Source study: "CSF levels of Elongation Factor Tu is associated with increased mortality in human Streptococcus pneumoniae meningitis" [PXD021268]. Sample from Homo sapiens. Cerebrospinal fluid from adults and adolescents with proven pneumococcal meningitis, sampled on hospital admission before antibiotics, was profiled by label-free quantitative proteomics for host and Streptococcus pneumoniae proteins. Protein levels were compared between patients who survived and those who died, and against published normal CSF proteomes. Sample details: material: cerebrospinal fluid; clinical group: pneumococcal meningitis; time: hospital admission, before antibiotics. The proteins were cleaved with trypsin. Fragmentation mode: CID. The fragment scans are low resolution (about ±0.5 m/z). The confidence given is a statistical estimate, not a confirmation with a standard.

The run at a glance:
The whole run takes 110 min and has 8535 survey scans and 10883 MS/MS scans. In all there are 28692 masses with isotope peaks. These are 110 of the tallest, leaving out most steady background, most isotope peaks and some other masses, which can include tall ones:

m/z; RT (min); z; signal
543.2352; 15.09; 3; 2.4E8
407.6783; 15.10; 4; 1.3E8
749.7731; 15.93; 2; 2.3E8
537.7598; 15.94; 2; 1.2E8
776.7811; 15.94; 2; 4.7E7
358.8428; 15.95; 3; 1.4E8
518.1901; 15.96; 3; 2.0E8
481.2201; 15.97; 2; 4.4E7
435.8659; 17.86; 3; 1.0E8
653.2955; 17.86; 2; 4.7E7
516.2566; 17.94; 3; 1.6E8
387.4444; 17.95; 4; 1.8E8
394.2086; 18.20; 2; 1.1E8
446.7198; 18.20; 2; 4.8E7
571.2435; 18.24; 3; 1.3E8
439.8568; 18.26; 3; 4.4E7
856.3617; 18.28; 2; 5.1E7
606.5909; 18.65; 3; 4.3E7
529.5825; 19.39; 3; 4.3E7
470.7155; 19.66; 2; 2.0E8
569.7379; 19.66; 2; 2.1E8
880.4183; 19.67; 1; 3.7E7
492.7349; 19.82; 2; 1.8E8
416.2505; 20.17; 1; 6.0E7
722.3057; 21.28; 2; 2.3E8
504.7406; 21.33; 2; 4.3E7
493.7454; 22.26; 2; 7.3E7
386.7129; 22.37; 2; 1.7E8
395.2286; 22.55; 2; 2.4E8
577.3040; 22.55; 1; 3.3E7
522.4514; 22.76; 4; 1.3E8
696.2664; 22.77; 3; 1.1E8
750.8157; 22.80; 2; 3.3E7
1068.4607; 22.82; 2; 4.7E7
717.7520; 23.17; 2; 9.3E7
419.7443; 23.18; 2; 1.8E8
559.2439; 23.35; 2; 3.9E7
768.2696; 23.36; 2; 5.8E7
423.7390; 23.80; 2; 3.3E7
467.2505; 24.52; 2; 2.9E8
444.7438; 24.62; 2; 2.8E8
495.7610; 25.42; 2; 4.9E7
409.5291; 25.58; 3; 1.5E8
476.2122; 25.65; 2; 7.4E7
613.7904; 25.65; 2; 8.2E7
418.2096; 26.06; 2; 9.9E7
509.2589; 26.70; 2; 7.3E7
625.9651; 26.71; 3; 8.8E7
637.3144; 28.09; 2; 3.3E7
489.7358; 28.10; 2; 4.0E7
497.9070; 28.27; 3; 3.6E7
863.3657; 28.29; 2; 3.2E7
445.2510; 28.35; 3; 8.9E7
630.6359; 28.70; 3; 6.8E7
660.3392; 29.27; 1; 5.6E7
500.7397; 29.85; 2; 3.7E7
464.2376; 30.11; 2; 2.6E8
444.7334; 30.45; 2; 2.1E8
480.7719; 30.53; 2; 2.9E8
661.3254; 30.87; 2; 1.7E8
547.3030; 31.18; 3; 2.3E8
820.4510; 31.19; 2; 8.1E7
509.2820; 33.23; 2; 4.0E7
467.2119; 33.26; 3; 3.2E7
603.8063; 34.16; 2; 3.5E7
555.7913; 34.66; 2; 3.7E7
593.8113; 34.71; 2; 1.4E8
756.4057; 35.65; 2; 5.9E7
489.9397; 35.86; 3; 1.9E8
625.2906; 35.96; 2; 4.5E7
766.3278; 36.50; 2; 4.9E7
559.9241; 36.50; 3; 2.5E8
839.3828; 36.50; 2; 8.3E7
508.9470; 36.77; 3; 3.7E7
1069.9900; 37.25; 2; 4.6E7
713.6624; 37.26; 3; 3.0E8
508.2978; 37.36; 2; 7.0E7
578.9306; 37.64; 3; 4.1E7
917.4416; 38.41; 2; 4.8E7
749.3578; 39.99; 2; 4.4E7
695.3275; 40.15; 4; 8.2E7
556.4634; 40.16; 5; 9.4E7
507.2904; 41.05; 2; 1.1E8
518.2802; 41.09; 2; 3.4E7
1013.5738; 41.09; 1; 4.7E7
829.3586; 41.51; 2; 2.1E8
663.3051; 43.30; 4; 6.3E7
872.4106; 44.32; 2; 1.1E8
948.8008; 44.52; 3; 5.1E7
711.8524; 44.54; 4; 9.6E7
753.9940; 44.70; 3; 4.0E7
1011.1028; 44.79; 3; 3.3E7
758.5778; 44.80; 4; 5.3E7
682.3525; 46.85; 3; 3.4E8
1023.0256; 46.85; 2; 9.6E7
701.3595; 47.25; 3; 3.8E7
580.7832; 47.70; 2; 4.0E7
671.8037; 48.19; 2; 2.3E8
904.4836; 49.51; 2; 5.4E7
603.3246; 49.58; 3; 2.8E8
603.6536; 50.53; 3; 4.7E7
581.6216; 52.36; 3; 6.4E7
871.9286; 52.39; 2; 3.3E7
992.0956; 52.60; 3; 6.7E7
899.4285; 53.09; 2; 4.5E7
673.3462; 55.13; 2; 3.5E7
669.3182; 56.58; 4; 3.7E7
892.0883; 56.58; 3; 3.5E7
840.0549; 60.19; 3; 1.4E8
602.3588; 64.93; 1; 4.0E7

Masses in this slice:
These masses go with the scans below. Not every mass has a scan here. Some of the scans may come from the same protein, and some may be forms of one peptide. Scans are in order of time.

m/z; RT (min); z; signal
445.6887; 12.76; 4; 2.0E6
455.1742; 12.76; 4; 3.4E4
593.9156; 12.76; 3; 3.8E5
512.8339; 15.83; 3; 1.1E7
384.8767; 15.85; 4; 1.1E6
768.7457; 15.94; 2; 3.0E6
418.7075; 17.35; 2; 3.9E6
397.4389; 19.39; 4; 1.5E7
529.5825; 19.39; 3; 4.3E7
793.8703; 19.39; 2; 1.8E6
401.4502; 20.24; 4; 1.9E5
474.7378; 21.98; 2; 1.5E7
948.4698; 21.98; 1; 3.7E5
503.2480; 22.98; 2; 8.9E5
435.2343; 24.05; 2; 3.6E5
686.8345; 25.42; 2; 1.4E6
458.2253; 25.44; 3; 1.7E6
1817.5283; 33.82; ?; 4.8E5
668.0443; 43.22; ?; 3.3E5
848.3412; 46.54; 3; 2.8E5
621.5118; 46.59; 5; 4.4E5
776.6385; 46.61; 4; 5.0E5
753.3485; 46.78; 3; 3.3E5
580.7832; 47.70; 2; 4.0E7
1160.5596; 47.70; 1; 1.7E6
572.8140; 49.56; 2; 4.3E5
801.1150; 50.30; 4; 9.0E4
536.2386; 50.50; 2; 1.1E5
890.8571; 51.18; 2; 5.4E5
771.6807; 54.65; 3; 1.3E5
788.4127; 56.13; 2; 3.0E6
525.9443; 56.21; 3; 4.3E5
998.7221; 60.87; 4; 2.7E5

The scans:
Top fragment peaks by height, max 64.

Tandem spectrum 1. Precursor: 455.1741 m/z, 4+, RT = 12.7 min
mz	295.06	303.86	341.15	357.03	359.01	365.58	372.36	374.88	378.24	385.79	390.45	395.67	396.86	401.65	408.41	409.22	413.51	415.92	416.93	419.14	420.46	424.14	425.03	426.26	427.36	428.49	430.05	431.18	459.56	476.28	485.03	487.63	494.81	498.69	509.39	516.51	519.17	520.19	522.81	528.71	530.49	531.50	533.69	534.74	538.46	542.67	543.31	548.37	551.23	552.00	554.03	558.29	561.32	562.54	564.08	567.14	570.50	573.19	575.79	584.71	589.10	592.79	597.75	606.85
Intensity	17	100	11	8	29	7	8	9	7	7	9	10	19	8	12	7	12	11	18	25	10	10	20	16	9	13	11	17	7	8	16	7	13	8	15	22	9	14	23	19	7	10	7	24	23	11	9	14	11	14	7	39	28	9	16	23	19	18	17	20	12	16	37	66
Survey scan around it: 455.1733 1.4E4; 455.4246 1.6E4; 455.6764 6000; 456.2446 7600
Ranking:
#1 TDTSHHDQDHPTFNK with a calcium ion in place of two protons (+37.947 Da) (unlocalised) (90%)
Fragment assignments: y5²⁺ = 303.86, y6²⁺ = 372.36, y4 = 509.39, b14³⁺ = 558.29, b10-H2O²⁺ = 597.75, b10²⁺ = 606.85

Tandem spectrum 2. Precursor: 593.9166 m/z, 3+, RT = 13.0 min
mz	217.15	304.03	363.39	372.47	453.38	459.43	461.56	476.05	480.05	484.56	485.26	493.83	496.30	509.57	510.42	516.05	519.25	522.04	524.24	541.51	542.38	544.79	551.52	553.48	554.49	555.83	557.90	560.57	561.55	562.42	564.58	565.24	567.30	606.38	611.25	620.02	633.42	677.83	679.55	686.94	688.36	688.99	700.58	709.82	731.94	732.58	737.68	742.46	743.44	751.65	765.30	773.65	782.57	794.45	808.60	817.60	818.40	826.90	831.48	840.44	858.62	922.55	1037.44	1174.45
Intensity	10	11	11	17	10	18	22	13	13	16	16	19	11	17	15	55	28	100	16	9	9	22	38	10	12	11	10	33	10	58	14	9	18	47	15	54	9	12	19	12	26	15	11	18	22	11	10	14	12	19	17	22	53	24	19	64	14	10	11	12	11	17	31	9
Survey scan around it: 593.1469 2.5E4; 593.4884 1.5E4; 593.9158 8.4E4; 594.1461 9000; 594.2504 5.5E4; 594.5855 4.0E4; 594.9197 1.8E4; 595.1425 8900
Against scan 1, the neutral mass is about 37.94 Da lighter. Recurring here: that scan's y4, y5²⁺ and y6²⁺.
Ranking:
#1 TDTSHHDQDHPTFNK (90%)
Fragment assignments: b2 = 217.15, y5²⁺ = 304.03, y6²⁺ = 372.47, y8²⁺ = 493.83, y4 = 509.57, b9²⁺ = 519.25, y13³⁺ = 522.04, b5-H2O = 524.24, b5 = 542.38, y9²⁺ = 551.52, y14³⁺ = 560.57, y5 = 606.38, y10²⁺ = 620.02, b6 or y11-H2O²⁺ = 679.55, b12²⁺ = 686.94, y11²⁺ = 688.36, y12²⁺ = 731.94, b13-H2O²⁺ = 751.65, y13²⁺ = 782.57, b7 = 794.45, b14-H2O²⁺ = 808.60, b14²⁺ = 817.60, y7 = 858.62, b8 = 922.55, b9 = 1037.44, b10 = 1174.45

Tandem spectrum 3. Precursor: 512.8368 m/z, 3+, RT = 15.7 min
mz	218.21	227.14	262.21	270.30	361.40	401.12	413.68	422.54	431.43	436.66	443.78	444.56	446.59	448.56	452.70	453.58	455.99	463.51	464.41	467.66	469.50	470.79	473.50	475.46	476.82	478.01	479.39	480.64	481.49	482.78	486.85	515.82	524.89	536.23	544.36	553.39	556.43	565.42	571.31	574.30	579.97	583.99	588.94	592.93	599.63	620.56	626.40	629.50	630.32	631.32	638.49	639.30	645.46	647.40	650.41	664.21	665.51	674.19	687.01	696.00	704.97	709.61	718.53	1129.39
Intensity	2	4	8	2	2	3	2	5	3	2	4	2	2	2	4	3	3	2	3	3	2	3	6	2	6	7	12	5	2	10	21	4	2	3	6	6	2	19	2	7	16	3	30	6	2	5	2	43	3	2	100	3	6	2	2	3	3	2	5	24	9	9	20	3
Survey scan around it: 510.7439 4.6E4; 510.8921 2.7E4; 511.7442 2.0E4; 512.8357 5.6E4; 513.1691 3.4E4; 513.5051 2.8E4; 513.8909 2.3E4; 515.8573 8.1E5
Ranking:
#1 TC(+57.02)VADESAENC(+57.02)DK and a potassium ion in place of a proton (+37.956 Da), position not fixed by the fragments (90%)
Fragment assignments: y2 or b2 = 262.21, b3 = 361.40, y8²⁺ = 476.82, y4 = 536.23, y9²⁺ = 553.39, y10-H2O²⁺ = 579.97, y10²⁺ = 588.94, b11-H2O²⁺ or y11-H2O²⁺ = 629.50, y11²⁺ or b11²⁺ = 638.49, y5-H2O = 647.40, y5 = 665.51, b12²⁺ = 696.00, y12-H2O²⁺ = 709.61, y12²⁺ = 718.53

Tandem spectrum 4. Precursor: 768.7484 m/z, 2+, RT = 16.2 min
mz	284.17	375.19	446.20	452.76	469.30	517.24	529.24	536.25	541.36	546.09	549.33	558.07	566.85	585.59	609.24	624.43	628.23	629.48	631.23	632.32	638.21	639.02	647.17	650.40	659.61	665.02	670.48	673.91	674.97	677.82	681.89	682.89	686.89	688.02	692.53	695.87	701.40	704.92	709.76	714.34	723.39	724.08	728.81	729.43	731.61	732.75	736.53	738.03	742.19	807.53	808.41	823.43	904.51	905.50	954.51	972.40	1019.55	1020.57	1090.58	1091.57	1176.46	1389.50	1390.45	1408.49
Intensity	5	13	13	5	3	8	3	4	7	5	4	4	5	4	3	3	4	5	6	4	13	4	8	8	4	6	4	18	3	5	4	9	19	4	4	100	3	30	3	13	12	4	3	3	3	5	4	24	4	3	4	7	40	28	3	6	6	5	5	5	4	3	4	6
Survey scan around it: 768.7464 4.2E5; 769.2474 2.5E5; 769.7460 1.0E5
Ranking:
#1 TC(+57.02)VADESAENC(+57.02)DK plus a calcium ion in place of two protons (+37.947 Da), site not determined (90%)
Fragment assignments: y4 = 536.25, y11²⁺ = 638.21, b6 = 714.34, y6 = 736.53, y7 = 823.43, y10 = 1176.46, b12 = 1390.45

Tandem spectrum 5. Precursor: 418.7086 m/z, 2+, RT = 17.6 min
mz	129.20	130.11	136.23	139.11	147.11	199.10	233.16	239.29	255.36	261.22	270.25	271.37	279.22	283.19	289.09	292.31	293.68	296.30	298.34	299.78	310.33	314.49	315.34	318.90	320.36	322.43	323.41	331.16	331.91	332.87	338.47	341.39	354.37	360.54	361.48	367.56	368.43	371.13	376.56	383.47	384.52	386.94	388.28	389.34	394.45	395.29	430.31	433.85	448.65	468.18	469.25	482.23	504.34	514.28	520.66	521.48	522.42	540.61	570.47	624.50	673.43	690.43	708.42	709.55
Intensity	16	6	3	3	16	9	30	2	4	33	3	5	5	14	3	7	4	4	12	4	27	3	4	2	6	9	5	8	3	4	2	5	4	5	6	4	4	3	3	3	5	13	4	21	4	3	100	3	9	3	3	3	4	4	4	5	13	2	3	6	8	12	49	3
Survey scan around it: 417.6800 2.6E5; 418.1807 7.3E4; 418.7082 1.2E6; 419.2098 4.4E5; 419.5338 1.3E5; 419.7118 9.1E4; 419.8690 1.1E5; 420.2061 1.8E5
Ranking:
#1 KYPSGER (85%)
Fragment assignments: immonium Y = 136.23, b2 = 292.31, b3 = 389.34, y6-H2O = 690.43, y6 = 708.42, y6 M+1 = 709.55

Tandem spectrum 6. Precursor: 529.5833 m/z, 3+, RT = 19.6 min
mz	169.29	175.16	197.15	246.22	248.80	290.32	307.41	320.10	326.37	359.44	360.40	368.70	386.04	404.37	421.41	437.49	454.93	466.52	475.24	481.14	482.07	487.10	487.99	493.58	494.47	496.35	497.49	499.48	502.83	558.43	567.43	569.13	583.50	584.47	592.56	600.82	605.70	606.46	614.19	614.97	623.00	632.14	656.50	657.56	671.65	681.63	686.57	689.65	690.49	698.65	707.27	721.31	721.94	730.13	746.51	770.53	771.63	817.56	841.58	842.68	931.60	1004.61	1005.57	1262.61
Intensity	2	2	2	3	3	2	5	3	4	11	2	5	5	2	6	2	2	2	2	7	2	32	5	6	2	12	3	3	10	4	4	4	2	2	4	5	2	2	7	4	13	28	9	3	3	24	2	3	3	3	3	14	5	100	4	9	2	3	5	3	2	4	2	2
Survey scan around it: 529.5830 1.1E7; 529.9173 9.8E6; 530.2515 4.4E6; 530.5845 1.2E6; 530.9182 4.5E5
Ranking:
#1 KPVEEYANC(+57.02)HLAR (99%)
Fragment assignments: y2 = 246.22, y4²⁺ = 248.80, b3-H2O = 307.41, y3 = 359.44, y3 M+1 = 360.40, y6²⁺ = 386.04, y7²⁺ = 421.41, y12³⁺ = 487.10, y4 = 496.35, y4 M+1 = 497.49, y8²⁺ = 502.83, y9-H2O²⁺ = 558.43, y9²⁺ = 567.43, b5 = 583.50, y10-H2O²⁺ = 623.00, y10²⁺ = 632.14, y5 = 656.50, y5 M+1 = 657.56, b11²⁺ = 671.65, y11²⁺ = 681.63, y12-H2O²⁺ or y12-NH3²⁺ = 721.31, y12²⁺ = 730.13, b6 = 746.51, y6 = 770.53, y6 M+1 = 771.63, b7 = 817.56, y7 = 841.58, y7 M+1 = 842.68, b8 = 931.60, y8 = 1004.61, y8 M+1 = 1005.57, y10 = 1262.61

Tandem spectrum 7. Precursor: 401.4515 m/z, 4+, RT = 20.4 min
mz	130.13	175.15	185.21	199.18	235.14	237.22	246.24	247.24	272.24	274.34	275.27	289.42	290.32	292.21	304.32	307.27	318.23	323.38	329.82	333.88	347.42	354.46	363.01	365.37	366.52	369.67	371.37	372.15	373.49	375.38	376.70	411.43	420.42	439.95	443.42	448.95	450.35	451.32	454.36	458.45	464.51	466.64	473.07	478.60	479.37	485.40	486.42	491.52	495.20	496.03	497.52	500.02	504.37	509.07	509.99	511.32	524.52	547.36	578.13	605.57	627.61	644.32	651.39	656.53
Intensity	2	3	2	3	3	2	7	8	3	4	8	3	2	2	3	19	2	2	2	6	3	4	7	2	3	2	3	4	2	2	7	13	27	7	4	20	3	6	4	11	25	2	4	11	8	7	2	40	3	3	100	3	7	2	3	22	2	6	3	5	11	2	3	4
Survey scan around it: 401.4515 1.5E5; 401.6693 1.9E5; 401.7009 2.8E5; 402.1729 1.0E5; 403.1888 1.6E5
Ranking:
#1 (+57.02)-LVHVEEPHTETVR (25%)
#2 LVHVE(+57.02)EPHTETVR (20%)
#3 LVHVEE(+57.02)PHTETVR (15%)
#4 LVH(+57.02)VEEPHTETVR (10%)
Fragment assignments (first sequence): y1 = 175.15, y3 = 375.38, y7-H2O²⁺ = 411.43, y7²⁺ = 420.42, y12³⁺ = 478.60, y4 = 504.37

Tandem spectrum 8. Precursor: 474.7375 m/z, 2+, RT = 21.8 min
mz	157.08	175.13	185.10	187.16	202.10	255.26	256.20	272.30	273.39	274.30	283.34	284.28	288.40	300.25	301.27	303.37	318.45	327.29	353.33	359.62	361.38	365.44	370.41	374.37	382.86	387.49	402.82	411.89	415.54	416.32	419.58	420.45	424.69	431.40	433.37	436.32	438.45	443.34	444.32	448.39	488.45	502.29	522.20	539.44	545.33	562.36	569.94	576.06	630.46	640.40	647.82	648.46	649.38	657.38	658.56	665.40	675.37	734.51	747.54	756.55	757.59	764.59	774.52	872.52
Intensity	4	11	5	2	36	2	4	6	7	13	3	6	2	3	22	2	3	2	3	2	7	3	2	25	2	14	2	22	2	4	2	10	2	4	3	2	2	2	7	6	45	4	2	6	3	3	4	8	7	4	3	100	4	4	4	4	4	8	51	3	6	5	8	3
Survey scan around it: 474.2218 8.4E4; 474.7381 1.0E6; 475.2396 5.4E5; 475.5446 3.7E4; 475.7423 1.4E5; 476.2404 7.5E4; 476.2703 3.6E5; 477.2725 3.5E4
Ranking:
#1 SNVC(+57.02)TLVR (99%)
Fragment assignments: y1 = 175.13, b2-NH3 = 185.10, b2 = 202.10, y2 = 274.30, b3-H2O = 283.34, b3-NH3 = 284.28, b3 = 301.27, y6²⁺ = 374.37, y3 = 387.49, b4-H2O = 443.34, b4-NH3 = 444.32, y4 = 488.45, b5-NH3 = 545.33, b5 = 562.36, y5-H2O = 630.46, y5 = 648.46, y5 M+1 = 649.38, b6-H2O = 657.38, b6 = 675.37, y6 = 747.54, b7-H2O = 756.55, b7 = 774.52

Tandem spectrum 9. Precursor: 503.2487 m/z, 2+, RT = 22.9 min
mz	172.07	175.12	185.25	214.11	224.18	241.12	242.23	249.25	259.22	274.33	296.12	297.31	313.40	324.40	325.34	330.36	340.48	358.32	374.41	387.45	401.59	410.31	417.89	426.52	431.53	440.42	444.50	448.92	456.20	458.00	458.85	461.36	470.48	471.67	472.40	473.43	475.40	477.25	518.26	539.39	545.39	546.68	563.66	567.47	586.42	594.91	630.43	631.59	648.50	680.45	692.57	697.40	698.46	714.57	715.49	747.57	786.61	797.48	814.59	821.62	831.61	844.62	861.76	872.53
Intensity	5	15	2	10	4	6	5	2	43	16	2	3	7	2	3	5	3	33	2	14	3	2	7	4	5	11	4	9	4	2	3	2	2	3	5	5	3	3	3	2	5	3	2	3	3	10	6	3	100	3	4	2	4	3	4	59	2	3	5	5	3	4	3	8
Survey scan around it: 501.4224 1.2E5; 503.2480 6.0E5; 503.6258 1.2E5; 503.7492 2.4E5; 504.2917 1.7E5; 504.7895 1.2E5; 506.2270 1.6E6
Against scan 8, the neutral mass is about 57.02 Da heavier. Recurring here: scan 8's y1, y2, y3, y5 and y6. Moved by the same mass: scan 8's b2 to 259.22, b3 to 358.32, b7 to 831.61.
Ranking:
#1 (+57.02)-SNVC(+57.02)TLVR (80%)
Fragment assignments: y1 = 175.12, b2-H2O = 241.12, b2 = 259.22, y2 = 274.33, a3 = 330.36, b3 = 358.32, y3 = 387.45, y4-H2O = 470.48, b4 = 518.26, y5-H2O = 630.43, y5-H2O M+1 = 631.59, y5 = 648.50, b6-NH3 = 715.49, y6 = 747.57, b7-NH3 = 814.59, b7 = 831.61

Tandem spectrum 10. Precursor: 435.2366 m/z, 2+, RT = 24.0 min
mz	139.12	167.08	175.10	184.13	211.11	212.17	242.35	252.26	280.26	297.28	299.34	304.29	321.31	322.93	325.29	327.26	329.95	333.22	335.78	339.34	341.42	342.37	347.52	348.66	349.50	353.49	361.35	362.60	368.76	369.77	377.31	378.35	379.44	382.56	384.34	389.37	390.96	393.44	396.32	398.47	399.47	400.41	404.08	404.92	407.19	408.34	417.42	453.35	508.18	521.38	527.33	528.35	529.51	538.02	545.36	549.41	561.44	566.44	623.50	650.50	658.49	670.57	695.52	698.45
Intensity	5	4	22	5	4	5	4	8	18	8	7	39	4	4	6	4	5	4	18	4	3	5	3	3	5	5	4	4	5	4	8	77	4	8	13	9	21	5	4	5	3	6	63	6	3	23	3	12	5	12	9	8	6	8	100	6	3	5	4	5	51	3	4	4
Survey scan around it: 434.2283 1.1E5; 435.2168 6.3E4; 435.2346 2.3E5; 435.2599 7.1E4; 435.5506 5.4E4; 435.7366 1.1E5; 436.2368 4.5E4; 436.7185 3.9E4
Ranking:
#1 (+57.02)-GPLQLER (70%)
Fragment assignments: y1 = 175.10, a2 = 184.13, b2 = 212.17, a3 = 297.28, y2 = 304.29, b3 = 325.29, y6²⁺ = 378.35, y3 = 417.42, b4 = 453.35, y4-H2O = 527.33, y4 = 545.36, b5-NH3 = 549.41, b5 = 566.44, y5 = 658.49, b6 = 695.52

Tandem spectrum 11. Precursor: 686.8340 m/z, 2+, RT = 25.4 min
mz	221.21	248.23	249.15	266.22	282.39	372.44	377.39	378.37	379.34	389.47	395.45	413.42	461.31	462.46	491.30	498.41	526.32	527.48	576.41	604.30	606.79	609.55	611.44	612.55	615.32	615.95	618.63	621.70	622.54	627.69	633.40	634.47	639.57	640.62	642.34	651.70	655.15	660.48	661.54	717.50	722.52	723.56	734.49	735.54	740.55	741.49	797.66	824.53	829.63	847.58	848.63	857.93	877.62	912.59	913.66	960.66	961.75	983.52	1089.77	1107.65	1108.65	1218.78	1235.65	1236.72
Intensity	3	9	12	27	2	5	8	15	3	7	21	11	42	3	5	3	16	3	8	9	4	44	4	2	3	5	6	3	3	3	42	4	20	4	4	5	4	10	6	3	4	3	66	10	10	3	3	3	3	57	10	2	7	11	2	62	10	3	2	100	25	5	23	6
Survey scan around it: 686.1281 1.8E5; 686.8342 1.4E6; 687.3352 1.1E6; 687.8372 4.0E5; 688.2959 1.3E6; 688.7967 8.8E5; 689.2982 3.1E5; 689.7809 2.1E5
Ranking:
#1 HQFLLTGDTQGR (99%)
Fragment assignments: b2-H2O = 248.23, b2-NH3 = 249.15, b2 = 266.22, b3-H2O = 395.45, b3 = 413.42, y4 = 461.31, y4 M+1 = 462.46, a4 = 498.41, b4 = 526.32, b4 M+1 = 527.48, y5 = 576.41, y11-H2O²⁺ = 609.55, a5 = 611.44, y6-H2O = 615.32, y11²⁺ = 618.63, b5-NH3 = 622.54, y6 = 633.40, y6 M+1 = 634.47, b5 = 639.57, b5 M+1 = 640.62, y7-NH3 = 717.50, b6-H2O = 722.52, y7 = 734.49, y7 M+1 = 735.54, b6 = 740.55, b6 M+1 = 741.49, b7 = 797.66, y8-H2O = 829.63, y8 = 847.58, y8 M+1 = 848.63, b8 = 912.59, b8 M+1 = 913.66, y9 = 960.66, y9 M+1 = 961.75, y10-H2O = 1089.77, y10 = 1107.65, y10 M+1 = 1108.65, y11-NH3 = 1218.78, y11 = 1235.65, y11 M+1 = 1236.72

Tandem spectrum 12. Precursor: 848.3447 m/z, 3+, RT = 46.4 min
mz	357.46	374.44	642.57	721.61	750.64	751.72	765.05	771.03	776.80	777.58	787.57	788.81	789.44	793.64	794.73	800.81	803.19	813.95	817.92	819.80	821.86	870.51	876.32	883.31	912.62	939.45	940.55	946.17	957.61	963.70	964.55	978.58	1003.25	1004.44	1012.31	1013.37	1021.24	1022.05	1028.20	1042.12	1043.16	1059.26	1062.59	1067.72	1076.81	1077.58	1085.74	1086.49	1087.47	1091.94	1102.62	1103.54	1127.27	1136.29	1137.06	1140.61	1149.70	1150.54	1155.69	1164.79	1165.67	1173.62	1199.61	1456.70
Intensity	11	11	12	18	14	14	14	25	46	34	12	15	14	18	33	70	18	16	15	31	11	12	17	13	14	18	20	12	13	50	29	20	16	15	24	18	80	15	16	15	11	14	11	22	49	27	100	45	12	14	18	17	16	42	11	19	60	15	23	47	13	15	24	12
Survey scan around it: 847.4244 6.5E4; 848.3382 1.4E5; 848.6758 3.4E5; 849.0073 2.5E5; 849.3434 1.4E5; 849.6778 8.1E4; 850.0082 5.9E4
Ranking:
#1 SGAGTEDSAC(+57.02)IPWAYYSTVDQVK, carrying a potassium ion in place of a proton (+37.956 Da) at an undetermined site (90%)
Fragment assignments: b14²⁺ = 721.61, b15²⁺ = 803.19, y8 = 939.45, b18²⁺ = 978.58, y17²⁺ = 1021.24, b19²⁺ = 1028.20, y18²⁺ or b20²⁺ = 1085.74, y9 = 1102.62, y19²⁺ = 1136.29, b21-H2O²⁺ = 1140.61, b21²⁺ = 1149.70, y20-H2O²⁺ or y10-H2O = 1155.69, y20²⁺ = 1164.79, y10 = 1173.62, y12 = 1456.70

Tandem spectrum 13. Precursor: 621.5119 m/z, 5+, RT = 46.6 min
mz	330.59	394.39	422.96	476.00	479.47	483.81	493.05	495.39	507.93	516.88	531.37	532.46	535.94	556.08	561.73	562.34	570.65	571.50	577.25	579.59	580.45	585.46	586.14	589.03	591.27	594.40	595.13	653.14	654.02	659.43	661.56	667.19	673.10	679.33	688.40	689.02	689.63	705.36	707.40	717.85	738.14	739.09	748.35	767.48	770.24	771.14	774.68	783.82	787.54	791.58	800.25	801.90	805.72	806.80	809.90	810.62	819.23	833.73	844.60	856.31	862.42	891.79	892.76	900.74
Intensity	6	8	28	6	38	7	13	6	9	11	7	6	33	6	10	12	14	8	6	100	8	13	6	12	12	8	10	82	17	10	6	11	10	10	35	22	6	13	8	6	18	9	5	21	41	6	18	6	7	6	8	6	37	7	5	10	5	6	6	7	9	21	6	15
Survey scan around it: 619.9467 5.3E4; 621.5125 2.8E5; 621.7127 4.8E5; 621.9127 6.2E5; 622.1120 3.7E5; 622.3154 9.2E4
Ranking:
#1 EGTHGSHVYTKALLAYAFSLLGKQNQNR (99%)
Fragment assignments: y6²⁺ or b8-H2O²⁺ = 394.39, y7²⁺ = 422.96, y8²⁺ = 479.47, y4 = 531.37, y10²⁺ = 579.59, y11²⁺ = 653.14, y5 = 659.43, y12²⁺ or b7-H2O = 688.40, y13²⁺ or y6-NH3 = 770.24, y14²⁺ = 805.72, y7 = 844.60, y15²⁺ = 862.42, b17²⁺ = 900.74

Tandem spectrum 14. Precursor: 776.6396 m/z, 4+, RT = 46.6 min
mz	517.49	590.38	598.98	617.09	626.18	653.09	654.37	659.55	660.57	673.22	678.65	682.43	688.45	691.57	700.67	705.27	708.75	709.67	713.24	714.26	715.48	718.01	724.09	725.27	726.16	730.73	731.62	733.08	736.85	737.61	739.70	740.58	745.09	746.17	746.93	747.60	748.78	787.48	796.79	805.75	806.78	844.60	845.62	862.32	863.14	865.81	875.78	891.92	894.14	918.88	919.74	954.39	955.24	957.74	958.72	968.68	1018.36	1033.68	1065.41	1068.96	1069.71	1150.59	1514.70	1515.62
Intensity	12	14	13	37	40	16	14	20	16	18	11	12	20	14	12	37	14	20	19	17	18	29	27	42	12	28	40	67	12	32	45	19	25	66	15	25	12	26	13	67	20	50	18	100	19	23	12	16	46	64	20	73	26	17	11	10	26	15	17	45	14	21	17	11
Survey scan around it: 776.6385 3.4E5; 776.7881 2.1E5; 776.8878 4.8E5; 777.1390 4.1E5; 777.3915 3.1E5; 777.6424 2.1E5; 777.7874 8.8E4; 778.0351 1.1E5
Same neutral mass as scan 13, in a different charge state and at about the same time. The peaks in common include that scan's y5, y7, y11²⁺, y14²⁺ and y15²⁺.
Ranking:
#1 EGTHGSHVYTKALLAYAFSLLGKQNQNR (99%)
Fragment assignments: y11²⁺ = 653.09, y5 = 659.55, b7-H2O or y12²⁺ = 688.45, b13²⁺ = 691.57, y6 or b8-H2O = 787.48, y14²⁺ = 805.75, y7 = 844.60, y7 M+1 = 845.62, y15²⁺ = 862.32, y24³⁺ = 894.14, y16²⁺ = 918.88, y17²⁺ = 954.39, y8 = 957.74, y8 M+1 = 958.72, b9 = 968.68, y18²⁺ = 1018.36, b20-H2O²⁺ = 1065.41, y19²⁺ = 1068.96, y20²⁺ or b22-H2O²⁺ = 1150.59

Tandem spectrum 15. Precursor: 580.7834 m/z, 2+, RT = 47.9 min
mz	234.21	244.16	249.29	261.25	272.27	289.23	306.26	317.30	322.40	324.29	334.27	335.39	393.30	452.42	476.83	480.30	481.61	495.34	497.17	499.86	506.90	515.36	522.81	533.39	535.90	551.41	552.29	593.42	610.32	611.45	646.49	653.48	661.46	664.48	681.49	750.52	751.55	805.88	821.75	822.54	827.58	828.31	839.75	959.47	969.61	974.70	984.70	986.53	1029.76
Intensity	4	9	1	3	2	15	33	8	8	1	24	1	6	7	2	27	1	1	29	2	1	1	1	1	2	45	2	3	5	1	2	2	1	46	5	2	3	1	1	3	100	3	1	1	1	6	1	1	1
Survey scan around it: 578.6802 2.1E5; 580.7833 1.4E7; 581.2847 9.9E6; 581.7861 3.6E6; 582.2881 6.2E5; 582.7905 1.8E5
Ranking:
#1 WFYIASAFR (99%)
Fragment assignments: a2 = 306.26, b2-NH3 = 317.30, y2 = 322.40, b2 = 334.27, y3 = 393.30, y4 = 480.30, b3 = 497.17, y5 = 551.41, y5 M+1 = 552.29, b4-NH3 = 593.42, b4 = 610.32, b4 M+1 = 611.45, a5 = 653.48, y6 = 664.48, b5 = 681.49, b6-H2O = 750.52, y7 = 827.58, y8 = 974.70

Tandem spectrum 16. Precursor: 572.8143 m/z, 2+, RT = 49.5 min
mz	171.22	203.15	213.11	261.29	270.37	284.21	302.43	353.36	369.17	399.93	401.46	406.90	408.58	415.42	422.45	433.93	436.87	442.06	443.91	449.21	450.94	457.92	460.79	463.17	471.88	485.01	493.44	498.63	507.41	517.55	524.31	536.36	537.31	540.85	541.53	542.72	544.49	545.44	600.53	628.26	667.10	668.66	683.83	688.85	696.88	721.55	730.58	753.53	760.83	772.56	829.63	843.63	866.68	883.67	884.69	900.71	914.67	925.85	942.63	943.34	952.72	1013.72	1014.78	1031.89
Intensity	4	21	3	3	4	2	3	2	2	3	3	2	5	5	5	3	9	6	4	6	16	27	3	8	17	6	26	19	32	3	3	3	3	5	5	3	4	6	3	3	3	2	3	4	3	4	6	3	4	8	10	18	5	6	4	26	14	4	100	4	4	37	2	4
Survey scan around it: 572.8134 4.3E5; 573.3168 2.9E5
Ranking:
#1 IFFHLNAVAL (99%)
Fragment assignments: y2 = 203.15, b2 = 261.29, y3 = 302.43, b8²⁺ = 471.88, b9-H2O²⁺ = 498.63, b9²⁺ = 507.41, b4 = 545.44, y6 = 600.53, b6 = 772.56, b7 = 843.63, a8 = 914.67, b8 = 942.63, b9 = 1013.72, b9 M+1 = 1014.78

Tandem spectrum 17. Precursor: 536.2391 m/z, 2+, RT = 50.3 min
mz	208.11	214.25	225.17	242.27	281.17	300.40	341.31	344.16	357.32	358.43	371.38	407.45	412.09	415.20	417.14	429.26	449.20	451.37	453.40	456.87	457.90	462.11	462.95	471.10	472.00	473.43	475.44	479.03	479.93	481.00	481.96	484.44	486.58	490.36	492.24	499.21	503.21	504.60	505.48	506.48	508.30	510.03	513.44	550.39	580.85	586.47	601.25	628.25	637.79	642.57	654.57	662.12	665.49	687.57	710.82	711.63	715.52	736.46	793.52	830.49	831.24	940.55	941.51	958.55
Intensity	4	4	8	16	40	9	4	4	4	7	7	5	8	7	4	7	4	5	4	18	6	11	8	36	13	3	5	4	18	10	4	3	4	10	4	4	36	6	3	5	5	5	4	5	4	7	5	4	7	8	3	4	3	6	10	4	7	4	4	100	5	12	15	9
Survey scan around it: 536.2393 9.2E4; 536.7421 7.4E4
Ranking: no confident match

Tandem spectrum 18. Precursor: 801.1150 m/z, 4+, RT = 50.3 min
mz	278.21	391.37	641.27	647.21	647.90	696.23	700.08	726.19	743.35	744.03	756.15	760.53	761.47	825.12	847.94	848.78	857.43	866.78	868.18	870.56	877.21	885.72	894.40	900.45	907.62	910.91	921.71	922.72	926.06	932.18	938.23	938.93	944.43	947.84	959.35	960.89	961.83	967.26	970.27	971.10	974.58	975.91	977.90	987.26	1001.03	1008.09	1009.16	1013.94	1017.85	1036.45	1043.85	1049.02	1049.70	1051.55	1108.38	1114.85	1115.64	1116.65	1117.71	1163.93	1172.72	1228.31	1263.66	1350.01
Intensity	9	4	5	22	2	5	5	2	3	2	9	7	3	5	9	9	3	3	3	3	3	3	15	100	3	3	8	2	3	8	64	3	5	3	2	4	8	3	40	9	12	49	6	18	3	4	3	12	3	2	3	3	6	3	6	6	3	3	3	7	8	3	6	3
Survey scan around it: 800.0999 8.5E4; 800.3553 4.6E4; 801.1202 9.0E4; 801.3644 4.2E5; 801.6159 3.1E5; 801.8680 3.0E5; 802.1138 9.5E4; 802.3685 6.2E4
Ranking: no confident match

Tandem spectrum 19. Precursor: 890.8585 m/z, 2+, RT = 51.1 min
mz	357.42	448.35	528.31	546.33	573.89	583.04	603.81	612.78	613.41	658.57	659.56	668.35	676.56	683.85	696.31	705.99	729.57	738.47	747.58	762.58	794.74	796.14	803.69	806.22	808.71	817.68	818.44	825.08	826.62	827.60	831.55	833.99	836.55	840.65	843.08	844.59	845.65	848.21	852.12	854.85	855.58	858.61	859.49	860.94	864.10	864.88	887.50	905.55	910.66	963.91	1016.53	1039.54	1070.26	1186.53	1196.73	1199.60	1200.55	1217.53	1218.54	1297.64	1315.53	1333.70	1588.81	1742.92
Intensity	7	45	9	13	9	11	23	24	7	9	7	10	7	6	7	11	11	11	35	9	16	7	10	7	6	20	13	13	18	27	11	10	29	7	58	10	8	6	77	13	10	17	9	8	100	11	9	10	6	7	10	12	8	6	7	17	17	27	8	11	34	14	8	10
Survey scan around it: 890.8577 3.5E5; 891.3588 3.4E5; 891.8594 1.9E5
Ranking: no peptide assigned

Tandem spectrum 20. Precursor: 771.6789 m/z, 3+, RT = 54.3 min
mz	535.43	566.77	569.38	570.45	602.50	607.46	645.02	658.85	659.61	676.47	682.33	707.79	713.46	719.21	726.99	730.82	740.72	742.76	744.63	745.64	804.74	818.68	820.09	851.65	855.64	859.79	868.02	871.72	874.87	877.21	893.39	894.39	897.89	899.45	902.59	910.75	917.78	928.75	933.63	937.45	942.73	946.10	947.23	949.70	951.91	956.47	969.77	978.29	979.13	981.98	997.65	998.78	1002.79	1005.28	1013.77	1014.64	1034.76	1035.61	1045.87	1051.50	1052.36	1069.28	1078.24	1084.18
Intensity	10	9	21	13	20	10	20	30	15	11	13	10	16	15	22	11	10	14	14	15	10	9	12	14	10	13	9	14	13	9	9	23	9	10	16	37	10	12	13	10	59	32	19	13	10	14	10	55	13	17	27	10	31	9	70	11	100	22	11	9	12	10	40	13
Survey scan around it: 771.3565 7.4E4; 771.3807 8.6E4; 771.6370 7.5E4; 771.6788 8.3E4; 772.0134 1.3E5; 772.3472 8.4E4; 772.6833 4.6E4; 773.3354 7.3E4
Ranking:
#1 GTEAAGAM(+15.99)FLEAIPMSIPPEVK with a calcium ion in place of two protons (+37.947 Da); the site is not settled (40%)
Fragment assignments: b11²⁺ = 566.77, y5 = 569.38, b12²⁺ = 602.50, b13²⁺ = 658.85, y6 = 682.33, y17²⁺ = 942.73, y18²⁺ = 978.29, y9 = 997.65, y9 M+1 = 998.78, y19²⁺ = 1013.77, b20²⁺ = 1034.76, y20²⁺ = 1078.24, b21²⁺ = 1084.18

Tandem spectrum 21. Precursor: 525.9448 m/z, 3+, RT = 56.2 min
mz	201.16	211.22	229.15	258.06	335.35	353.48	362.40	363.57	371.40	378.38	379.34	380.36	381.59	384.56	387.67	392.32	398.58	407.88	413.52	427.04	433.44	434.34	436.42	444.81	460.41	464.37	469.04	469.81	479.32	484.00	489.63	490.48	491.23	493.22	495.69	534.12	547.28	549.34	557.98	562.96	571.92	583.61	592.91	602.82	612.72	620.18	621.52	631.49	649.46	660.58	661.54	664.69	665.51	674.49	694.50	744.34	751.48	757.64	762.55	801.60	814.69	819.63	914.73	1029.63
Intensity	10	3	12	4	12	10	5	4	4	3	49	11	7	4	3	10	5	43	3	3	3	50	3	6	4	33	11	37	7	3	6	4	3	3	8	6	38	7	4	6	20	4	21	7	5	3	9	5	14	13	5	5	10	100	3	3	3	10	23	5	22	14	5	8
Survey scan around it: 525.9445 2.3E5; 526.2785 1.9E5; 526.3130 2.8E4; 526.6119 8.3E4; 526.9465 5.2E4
Ranking:
#1 DLYSGLIGPLIVC(+57.02)R (99%)
Fragment assignments: a2 = 201.16, b2-H2O = 211.22, b2 = 229.15, y2 = 335.35, y6²⁺ = 379.34, b3 = 392.32, y7²⁺ = 407.88, y3 = 434.34, y8²⁺ = 464.37, b4 = 479.32, y4 = 547.28, b11²⁺ = 571.92, y11²⁺ = 592.91, b12²⁺ or a6 = 621.52, b6-H2O = 631.49, b6 = 649.46, y5 = 660.58, y5 M+1 = 661.54, y12-H2O²⁺ = 665.51, y12²⁺ = 674.49, y6 = 757.64, b7 = 762.55, b8-H2O = 801.60, y7 = 814.69, b8 = 819.63, b10 = 1029.63

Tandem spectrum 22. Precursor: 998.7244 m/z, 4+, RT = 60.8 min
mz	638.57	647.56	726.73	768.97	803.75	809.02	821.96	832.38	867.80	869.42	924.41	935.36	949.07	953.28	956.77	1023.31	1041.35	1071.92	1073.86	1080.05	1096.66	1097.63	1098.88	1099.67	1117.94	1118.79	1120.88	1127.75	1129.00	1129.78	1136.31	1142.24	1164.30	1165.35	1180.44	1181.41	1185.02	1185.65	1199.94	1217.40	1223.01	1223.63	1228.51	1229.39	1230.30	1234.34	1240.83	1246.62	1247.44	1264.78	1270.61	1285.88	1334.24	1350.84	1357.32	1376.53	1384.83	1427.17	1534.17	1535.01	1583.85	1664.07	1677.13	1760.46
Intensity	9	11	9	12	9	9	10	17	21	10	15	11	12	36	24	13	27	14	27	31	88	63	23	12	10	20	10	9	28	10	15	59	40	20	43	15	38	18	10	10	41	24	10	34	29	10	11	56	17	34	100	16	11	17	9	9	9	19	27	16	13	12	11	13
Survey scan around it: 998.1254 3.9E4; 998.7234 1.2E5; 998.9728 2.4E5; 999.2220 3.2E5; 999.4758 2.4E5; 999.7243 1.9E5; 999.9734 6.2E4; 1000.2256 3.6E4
Ranking:
#1 AIAANEADAVTLDAGLVYDAYLAPNNLKPVVAEFYGSK + a potassium ion in place of a proton (+37.956 Da) (site open) (40%)
Fragment assignments: b19²⁺ = 956.77, y19²⁺ = 1041.35, y10 = 1096.66, y10 M+1 = 1097.63, y20²⁺ = 1098.88, y21²⁺ = 1180.44, y33³⁺ = 1185.02, y34³⁺ = 1223.01, y22²⁺ = 1229.39, y35³⁺ = 1246.62, b27²⁺ = 1384.83, y26²⁺ = 1427.17, y28²⁺ = 1534.17

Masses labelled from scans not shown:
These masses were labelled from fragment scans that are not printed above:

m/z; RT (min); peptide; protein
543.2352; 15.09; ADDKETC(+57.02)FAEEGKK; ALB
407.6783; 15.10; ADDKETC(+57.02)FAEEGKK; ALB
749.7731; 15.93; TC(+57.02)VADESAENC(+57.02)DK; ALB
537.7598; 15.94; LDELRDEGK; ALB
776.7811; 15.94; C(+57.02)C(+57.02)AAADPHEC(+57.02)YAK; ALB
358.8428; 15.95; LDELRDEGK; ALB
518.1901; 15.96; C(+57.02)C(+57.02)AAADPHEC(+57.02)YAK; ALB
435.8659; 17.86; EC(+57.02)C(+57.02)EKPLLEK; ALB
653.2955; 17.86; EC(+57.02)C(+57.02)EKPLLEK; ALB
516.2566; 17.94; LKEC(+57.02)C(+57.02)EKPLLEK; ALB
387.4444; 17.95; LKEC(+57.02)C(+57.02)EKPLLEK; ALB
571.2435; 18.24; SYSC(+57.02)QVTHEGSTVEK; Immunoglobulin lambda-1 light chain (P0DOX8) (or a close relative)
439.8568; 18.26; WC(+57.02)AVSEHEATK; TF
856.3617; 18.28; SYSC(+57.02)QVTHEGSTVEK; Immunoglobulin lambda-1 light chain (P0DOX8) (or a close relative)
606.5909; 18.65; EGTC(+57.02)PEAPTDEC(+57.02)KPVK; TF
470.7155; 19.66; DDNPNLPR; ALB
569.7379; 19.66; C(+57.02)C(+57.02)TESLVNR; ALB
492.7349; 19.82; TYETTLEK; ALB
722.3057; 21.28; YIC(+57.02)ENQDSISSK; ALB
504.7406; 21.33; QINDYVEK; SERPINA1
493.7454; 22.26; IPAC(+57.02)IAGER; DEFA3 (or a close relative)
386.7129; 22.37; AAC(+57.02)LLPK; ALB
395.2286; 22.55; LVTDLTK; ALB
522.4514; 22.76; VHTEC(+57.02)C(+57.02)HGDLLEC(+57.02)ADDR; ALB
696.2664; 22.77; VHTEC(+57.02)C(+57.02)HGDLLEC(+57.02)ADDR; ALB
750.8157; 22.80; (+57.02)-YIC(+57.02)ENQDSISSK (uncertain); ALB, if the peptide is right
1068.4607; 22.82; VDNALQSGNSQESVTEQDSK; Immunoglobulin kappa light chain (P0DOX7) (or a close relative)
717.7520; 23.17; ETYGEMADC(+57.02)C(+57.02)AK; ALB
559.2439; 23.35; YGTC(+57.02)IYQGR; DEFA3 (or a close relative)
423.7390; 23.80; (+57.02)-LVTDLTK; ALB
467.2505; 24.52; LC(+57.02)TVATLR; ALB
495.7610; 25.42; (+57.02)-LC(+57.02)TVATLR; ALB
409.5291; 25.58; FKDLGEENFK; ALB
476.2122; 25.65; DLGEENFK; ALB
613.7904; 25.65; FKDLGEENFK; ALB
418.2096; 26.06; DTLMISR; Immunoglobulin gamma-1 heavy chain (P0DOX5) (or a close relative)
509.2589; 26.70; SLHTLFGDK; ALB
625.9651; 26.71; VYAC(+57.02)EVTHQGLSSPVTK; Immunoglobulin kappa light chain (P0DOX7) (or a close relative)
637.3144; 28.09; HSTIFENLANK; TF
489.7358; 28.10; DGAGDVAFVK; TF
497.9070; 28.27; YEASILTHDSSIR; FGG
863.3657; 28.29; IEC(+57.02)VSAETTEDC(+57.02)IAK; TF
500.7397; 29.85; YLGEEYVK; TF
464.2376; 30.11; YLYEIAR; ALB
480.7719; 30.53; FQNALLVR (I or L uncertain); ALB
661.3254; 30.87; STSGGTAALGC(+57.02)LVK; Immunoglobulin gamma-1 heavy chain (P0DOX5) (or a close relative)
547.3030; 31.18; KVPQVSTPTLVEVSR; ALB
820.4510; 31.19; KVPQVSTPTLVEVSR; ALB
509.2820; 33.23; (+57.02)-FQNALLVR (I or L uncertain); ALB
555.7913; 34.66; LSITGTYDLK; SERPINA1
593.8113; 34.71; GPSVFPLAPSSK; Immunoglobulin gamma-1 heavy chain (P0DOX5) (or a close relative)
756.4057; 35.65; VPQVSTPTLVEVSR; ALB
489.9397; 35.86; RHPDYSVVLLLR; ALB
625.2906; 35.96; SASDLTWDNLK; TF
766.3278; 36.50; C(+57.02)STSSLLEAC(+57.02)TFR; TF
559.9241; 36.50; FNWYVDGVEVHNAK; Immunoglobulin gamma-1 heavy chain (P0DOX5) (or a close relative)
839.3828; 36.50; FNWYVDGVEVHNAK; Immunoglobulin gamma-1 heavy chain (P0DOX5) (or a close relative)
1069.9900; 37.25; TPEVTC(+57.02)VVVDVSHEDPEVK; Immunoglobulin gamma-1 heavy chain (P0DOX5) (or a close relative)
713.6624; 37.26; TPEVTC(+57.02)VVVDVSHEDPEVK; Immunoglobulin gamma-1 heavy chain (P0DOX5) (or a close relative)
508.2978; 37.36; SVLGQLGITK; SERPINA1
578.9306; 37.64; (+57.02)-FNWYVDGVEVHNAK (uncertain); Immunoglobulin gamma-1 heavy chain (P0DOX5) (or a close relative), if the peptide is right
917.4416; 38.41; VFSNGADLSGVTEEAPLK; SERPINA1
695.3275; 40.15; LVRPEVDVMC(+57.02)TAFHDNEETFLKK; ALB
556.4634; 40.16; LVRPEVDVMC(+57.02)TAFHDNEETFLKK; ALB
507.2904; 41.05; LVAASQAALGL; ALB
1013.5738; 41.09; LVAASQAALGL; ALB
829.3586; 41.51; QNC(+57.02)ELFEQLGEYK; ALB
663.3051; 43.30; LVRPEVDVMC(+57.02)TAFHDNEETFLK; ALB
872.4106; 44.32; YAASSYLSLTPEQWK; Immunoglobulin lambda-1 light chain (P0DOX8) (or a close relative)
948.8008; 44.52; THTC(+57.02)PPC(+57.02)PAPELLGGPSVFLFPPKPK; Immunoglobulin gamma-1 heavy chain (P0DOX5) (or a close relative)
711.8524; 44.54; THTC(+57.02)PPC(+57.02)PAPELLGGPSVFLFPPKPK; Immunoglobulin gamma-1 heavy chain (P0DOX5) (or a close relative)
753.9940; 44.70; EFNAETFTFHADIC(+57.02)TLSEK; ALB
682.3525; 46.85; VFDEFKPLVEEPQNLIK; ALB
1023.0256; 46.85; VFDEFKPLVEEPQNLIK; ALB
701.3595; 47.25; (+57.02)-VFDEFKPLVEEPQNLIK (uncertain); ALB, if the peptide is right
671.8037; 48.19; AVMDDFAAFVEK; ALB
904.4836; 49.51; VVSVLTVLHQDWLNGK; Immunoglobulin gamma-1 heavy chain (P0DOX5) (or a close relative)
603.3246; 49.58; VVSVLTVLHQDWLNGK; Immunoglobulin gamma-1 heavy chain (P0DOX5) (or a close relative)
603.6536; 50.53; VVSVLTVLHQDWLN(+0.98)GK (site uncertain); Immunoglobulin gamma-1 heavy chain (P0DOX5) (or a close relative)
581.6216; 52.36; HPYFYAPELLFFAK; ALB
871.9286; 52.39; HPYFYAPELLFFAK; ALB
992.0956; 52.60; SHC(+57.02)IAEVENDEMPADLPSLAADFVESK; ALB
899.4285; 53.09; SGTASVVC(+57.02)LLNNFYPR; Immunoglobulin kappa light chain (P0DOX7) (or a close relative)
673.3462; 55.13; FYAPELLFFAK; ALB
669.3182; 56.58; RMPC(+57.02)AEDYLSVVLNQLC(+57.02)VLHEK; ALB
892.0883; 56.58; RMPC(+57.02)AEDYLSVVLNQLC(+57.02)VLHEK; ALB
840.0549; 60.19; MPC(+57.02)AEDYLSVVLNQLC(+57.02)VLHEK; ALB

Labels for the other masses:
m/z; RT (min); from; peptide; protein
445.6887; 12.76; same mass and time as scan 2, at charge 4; TDTSHHDQDHPTFNK; SERPINA1
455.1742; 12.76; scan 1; TDTSHHDQDHPTFNK plus a calcium ion in place of two protons (+37.947 Da), site not determined; SERPINA1
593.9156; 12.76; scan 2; TDTSHHDQDHPTFNK; SERPINA1
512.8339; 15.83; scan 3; TC(+57.02)VADESAENC(+57.02)DK, carrying a potassium ion in place of a proton (+37.956 Da) at an undetermined site; ALB
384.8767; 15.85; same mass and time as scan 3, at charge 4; TC(+57.02)VADESAENC(+57.02)DK with a potassium ion in place of a proton (+37.956 Da) (unlocalised); ALB
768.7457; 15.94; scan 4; TC(+57.02)VADESAENC(+57.02)DK, carrying a calcium ion in place of two protons (+37.947 Da) at an undetermined site; ALB
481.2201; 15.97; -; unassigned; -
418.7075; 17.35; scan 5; KYPSGER; CFH (or a close relative)
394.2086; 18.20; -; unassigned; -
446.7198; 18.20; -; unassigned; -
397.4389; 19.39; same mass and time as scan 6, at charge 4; KPVEEYANC(+57.02)HLAR; TF
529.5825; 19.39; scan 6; KPVEEYANC(+57.02)HLAR; TF
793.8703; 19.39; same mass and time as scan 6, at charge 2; KPVEEYANC(+57.02)HLAR; TF
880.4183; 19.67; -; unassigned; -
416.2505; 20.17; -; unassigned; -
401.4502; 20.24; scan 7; (+57.02)-LVHVEEPHTETVR (only a guess); A2M, if the peptide is right
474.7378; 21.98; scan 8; SNVC(+57.02)TLVR; ELANE
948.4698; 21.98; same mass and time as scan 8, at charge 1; SNVC(+57.02)TLVR; ELANE
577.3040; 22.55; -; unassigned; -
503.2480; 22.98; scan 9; (+57.02)-SNVC(+57.02)TLVR (uncertain); ELANE, if the peptide is right
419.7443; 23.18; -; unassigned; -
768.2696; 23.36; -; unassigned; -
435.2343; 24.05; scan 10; (+57.02)-GPLQLER (uncertain); LRG1, if the peptide is right
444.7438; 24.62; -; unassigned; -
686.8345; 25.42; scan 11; HQFLLTGDTQGR; A1BG
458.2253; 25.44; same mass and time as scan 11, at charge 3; HQFLLTGDTQGR; A1BG
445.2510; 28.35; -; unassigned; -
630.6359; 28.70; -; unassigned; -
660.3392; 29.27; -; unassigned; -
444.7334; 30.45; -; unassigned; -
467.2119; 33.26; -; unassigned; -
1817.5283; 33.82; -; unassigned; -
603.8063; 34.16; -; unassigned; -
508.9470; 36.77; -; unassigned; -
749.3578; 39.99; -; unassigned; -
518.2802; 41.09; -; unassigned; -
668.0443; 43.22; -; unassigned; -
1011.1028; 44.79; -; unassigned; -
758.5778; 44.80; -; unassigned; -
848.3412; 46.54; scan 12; SGAGTEDSAC(+57.02)IPWAYYSTVDQVK + a potassium ion in place of a proton (+37.956 Da) (site open); CP
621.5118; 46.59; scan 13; EGTHGSHVYTKALLAYAFSLLGKQNQNR; PZP
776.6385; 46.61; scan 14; EGTHGSHVYTKALLAYAFSLLGKQNQNR; PZP
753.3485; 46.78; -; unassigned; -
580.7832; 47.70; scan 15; WFYIASAFR; ORM1 (or a close relative)
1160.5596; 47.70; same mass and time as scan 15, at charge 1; WFYIASAFR; ORM1 (or a close relative)
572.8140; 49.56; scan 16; IFFHLNAVAL; A1BG
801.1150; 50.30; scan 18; unassigned; -
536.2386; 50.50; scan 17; unassigned; -
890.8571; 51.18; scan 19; unassigned; -
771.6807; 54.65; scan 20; GTEAAGAM(+15.99)FLEAIPMSIPPEVK plus a calcium ion in place of two protons (+37.947 Da), site not determined (only a guess); SERPINA1, if the peptide is right
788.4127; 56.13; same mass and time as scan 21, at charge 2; DLYSGLIGPLIVC(+57.02)R; CP
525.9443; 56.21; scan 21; DLYSGLIGPLIVC(+57.02)R; CP
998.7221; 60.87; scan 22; AIAANEADAVTLDAGLVYDAYLAPNNLKPVVAEFYGSK plus a potassium ion in place of a proton (+37.956 Da), site not determined (only a guess); TF, if the peptide is right
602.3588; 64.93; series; likely a PEG-type polymer or detergent, in a series with steps of C2H4O; -

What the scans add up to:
- Scans 11 and 16: 2 peptides of Alpha-1B-glycoprotein (A1BG, P04217). These scans cover residues 79-90 and 262-271 of its 495 residues.
- Scans 12 and 21: 2 peptides of Ceruloplasmin (CP, P00450). These scans cover residues 865-901 of its 1065 residues.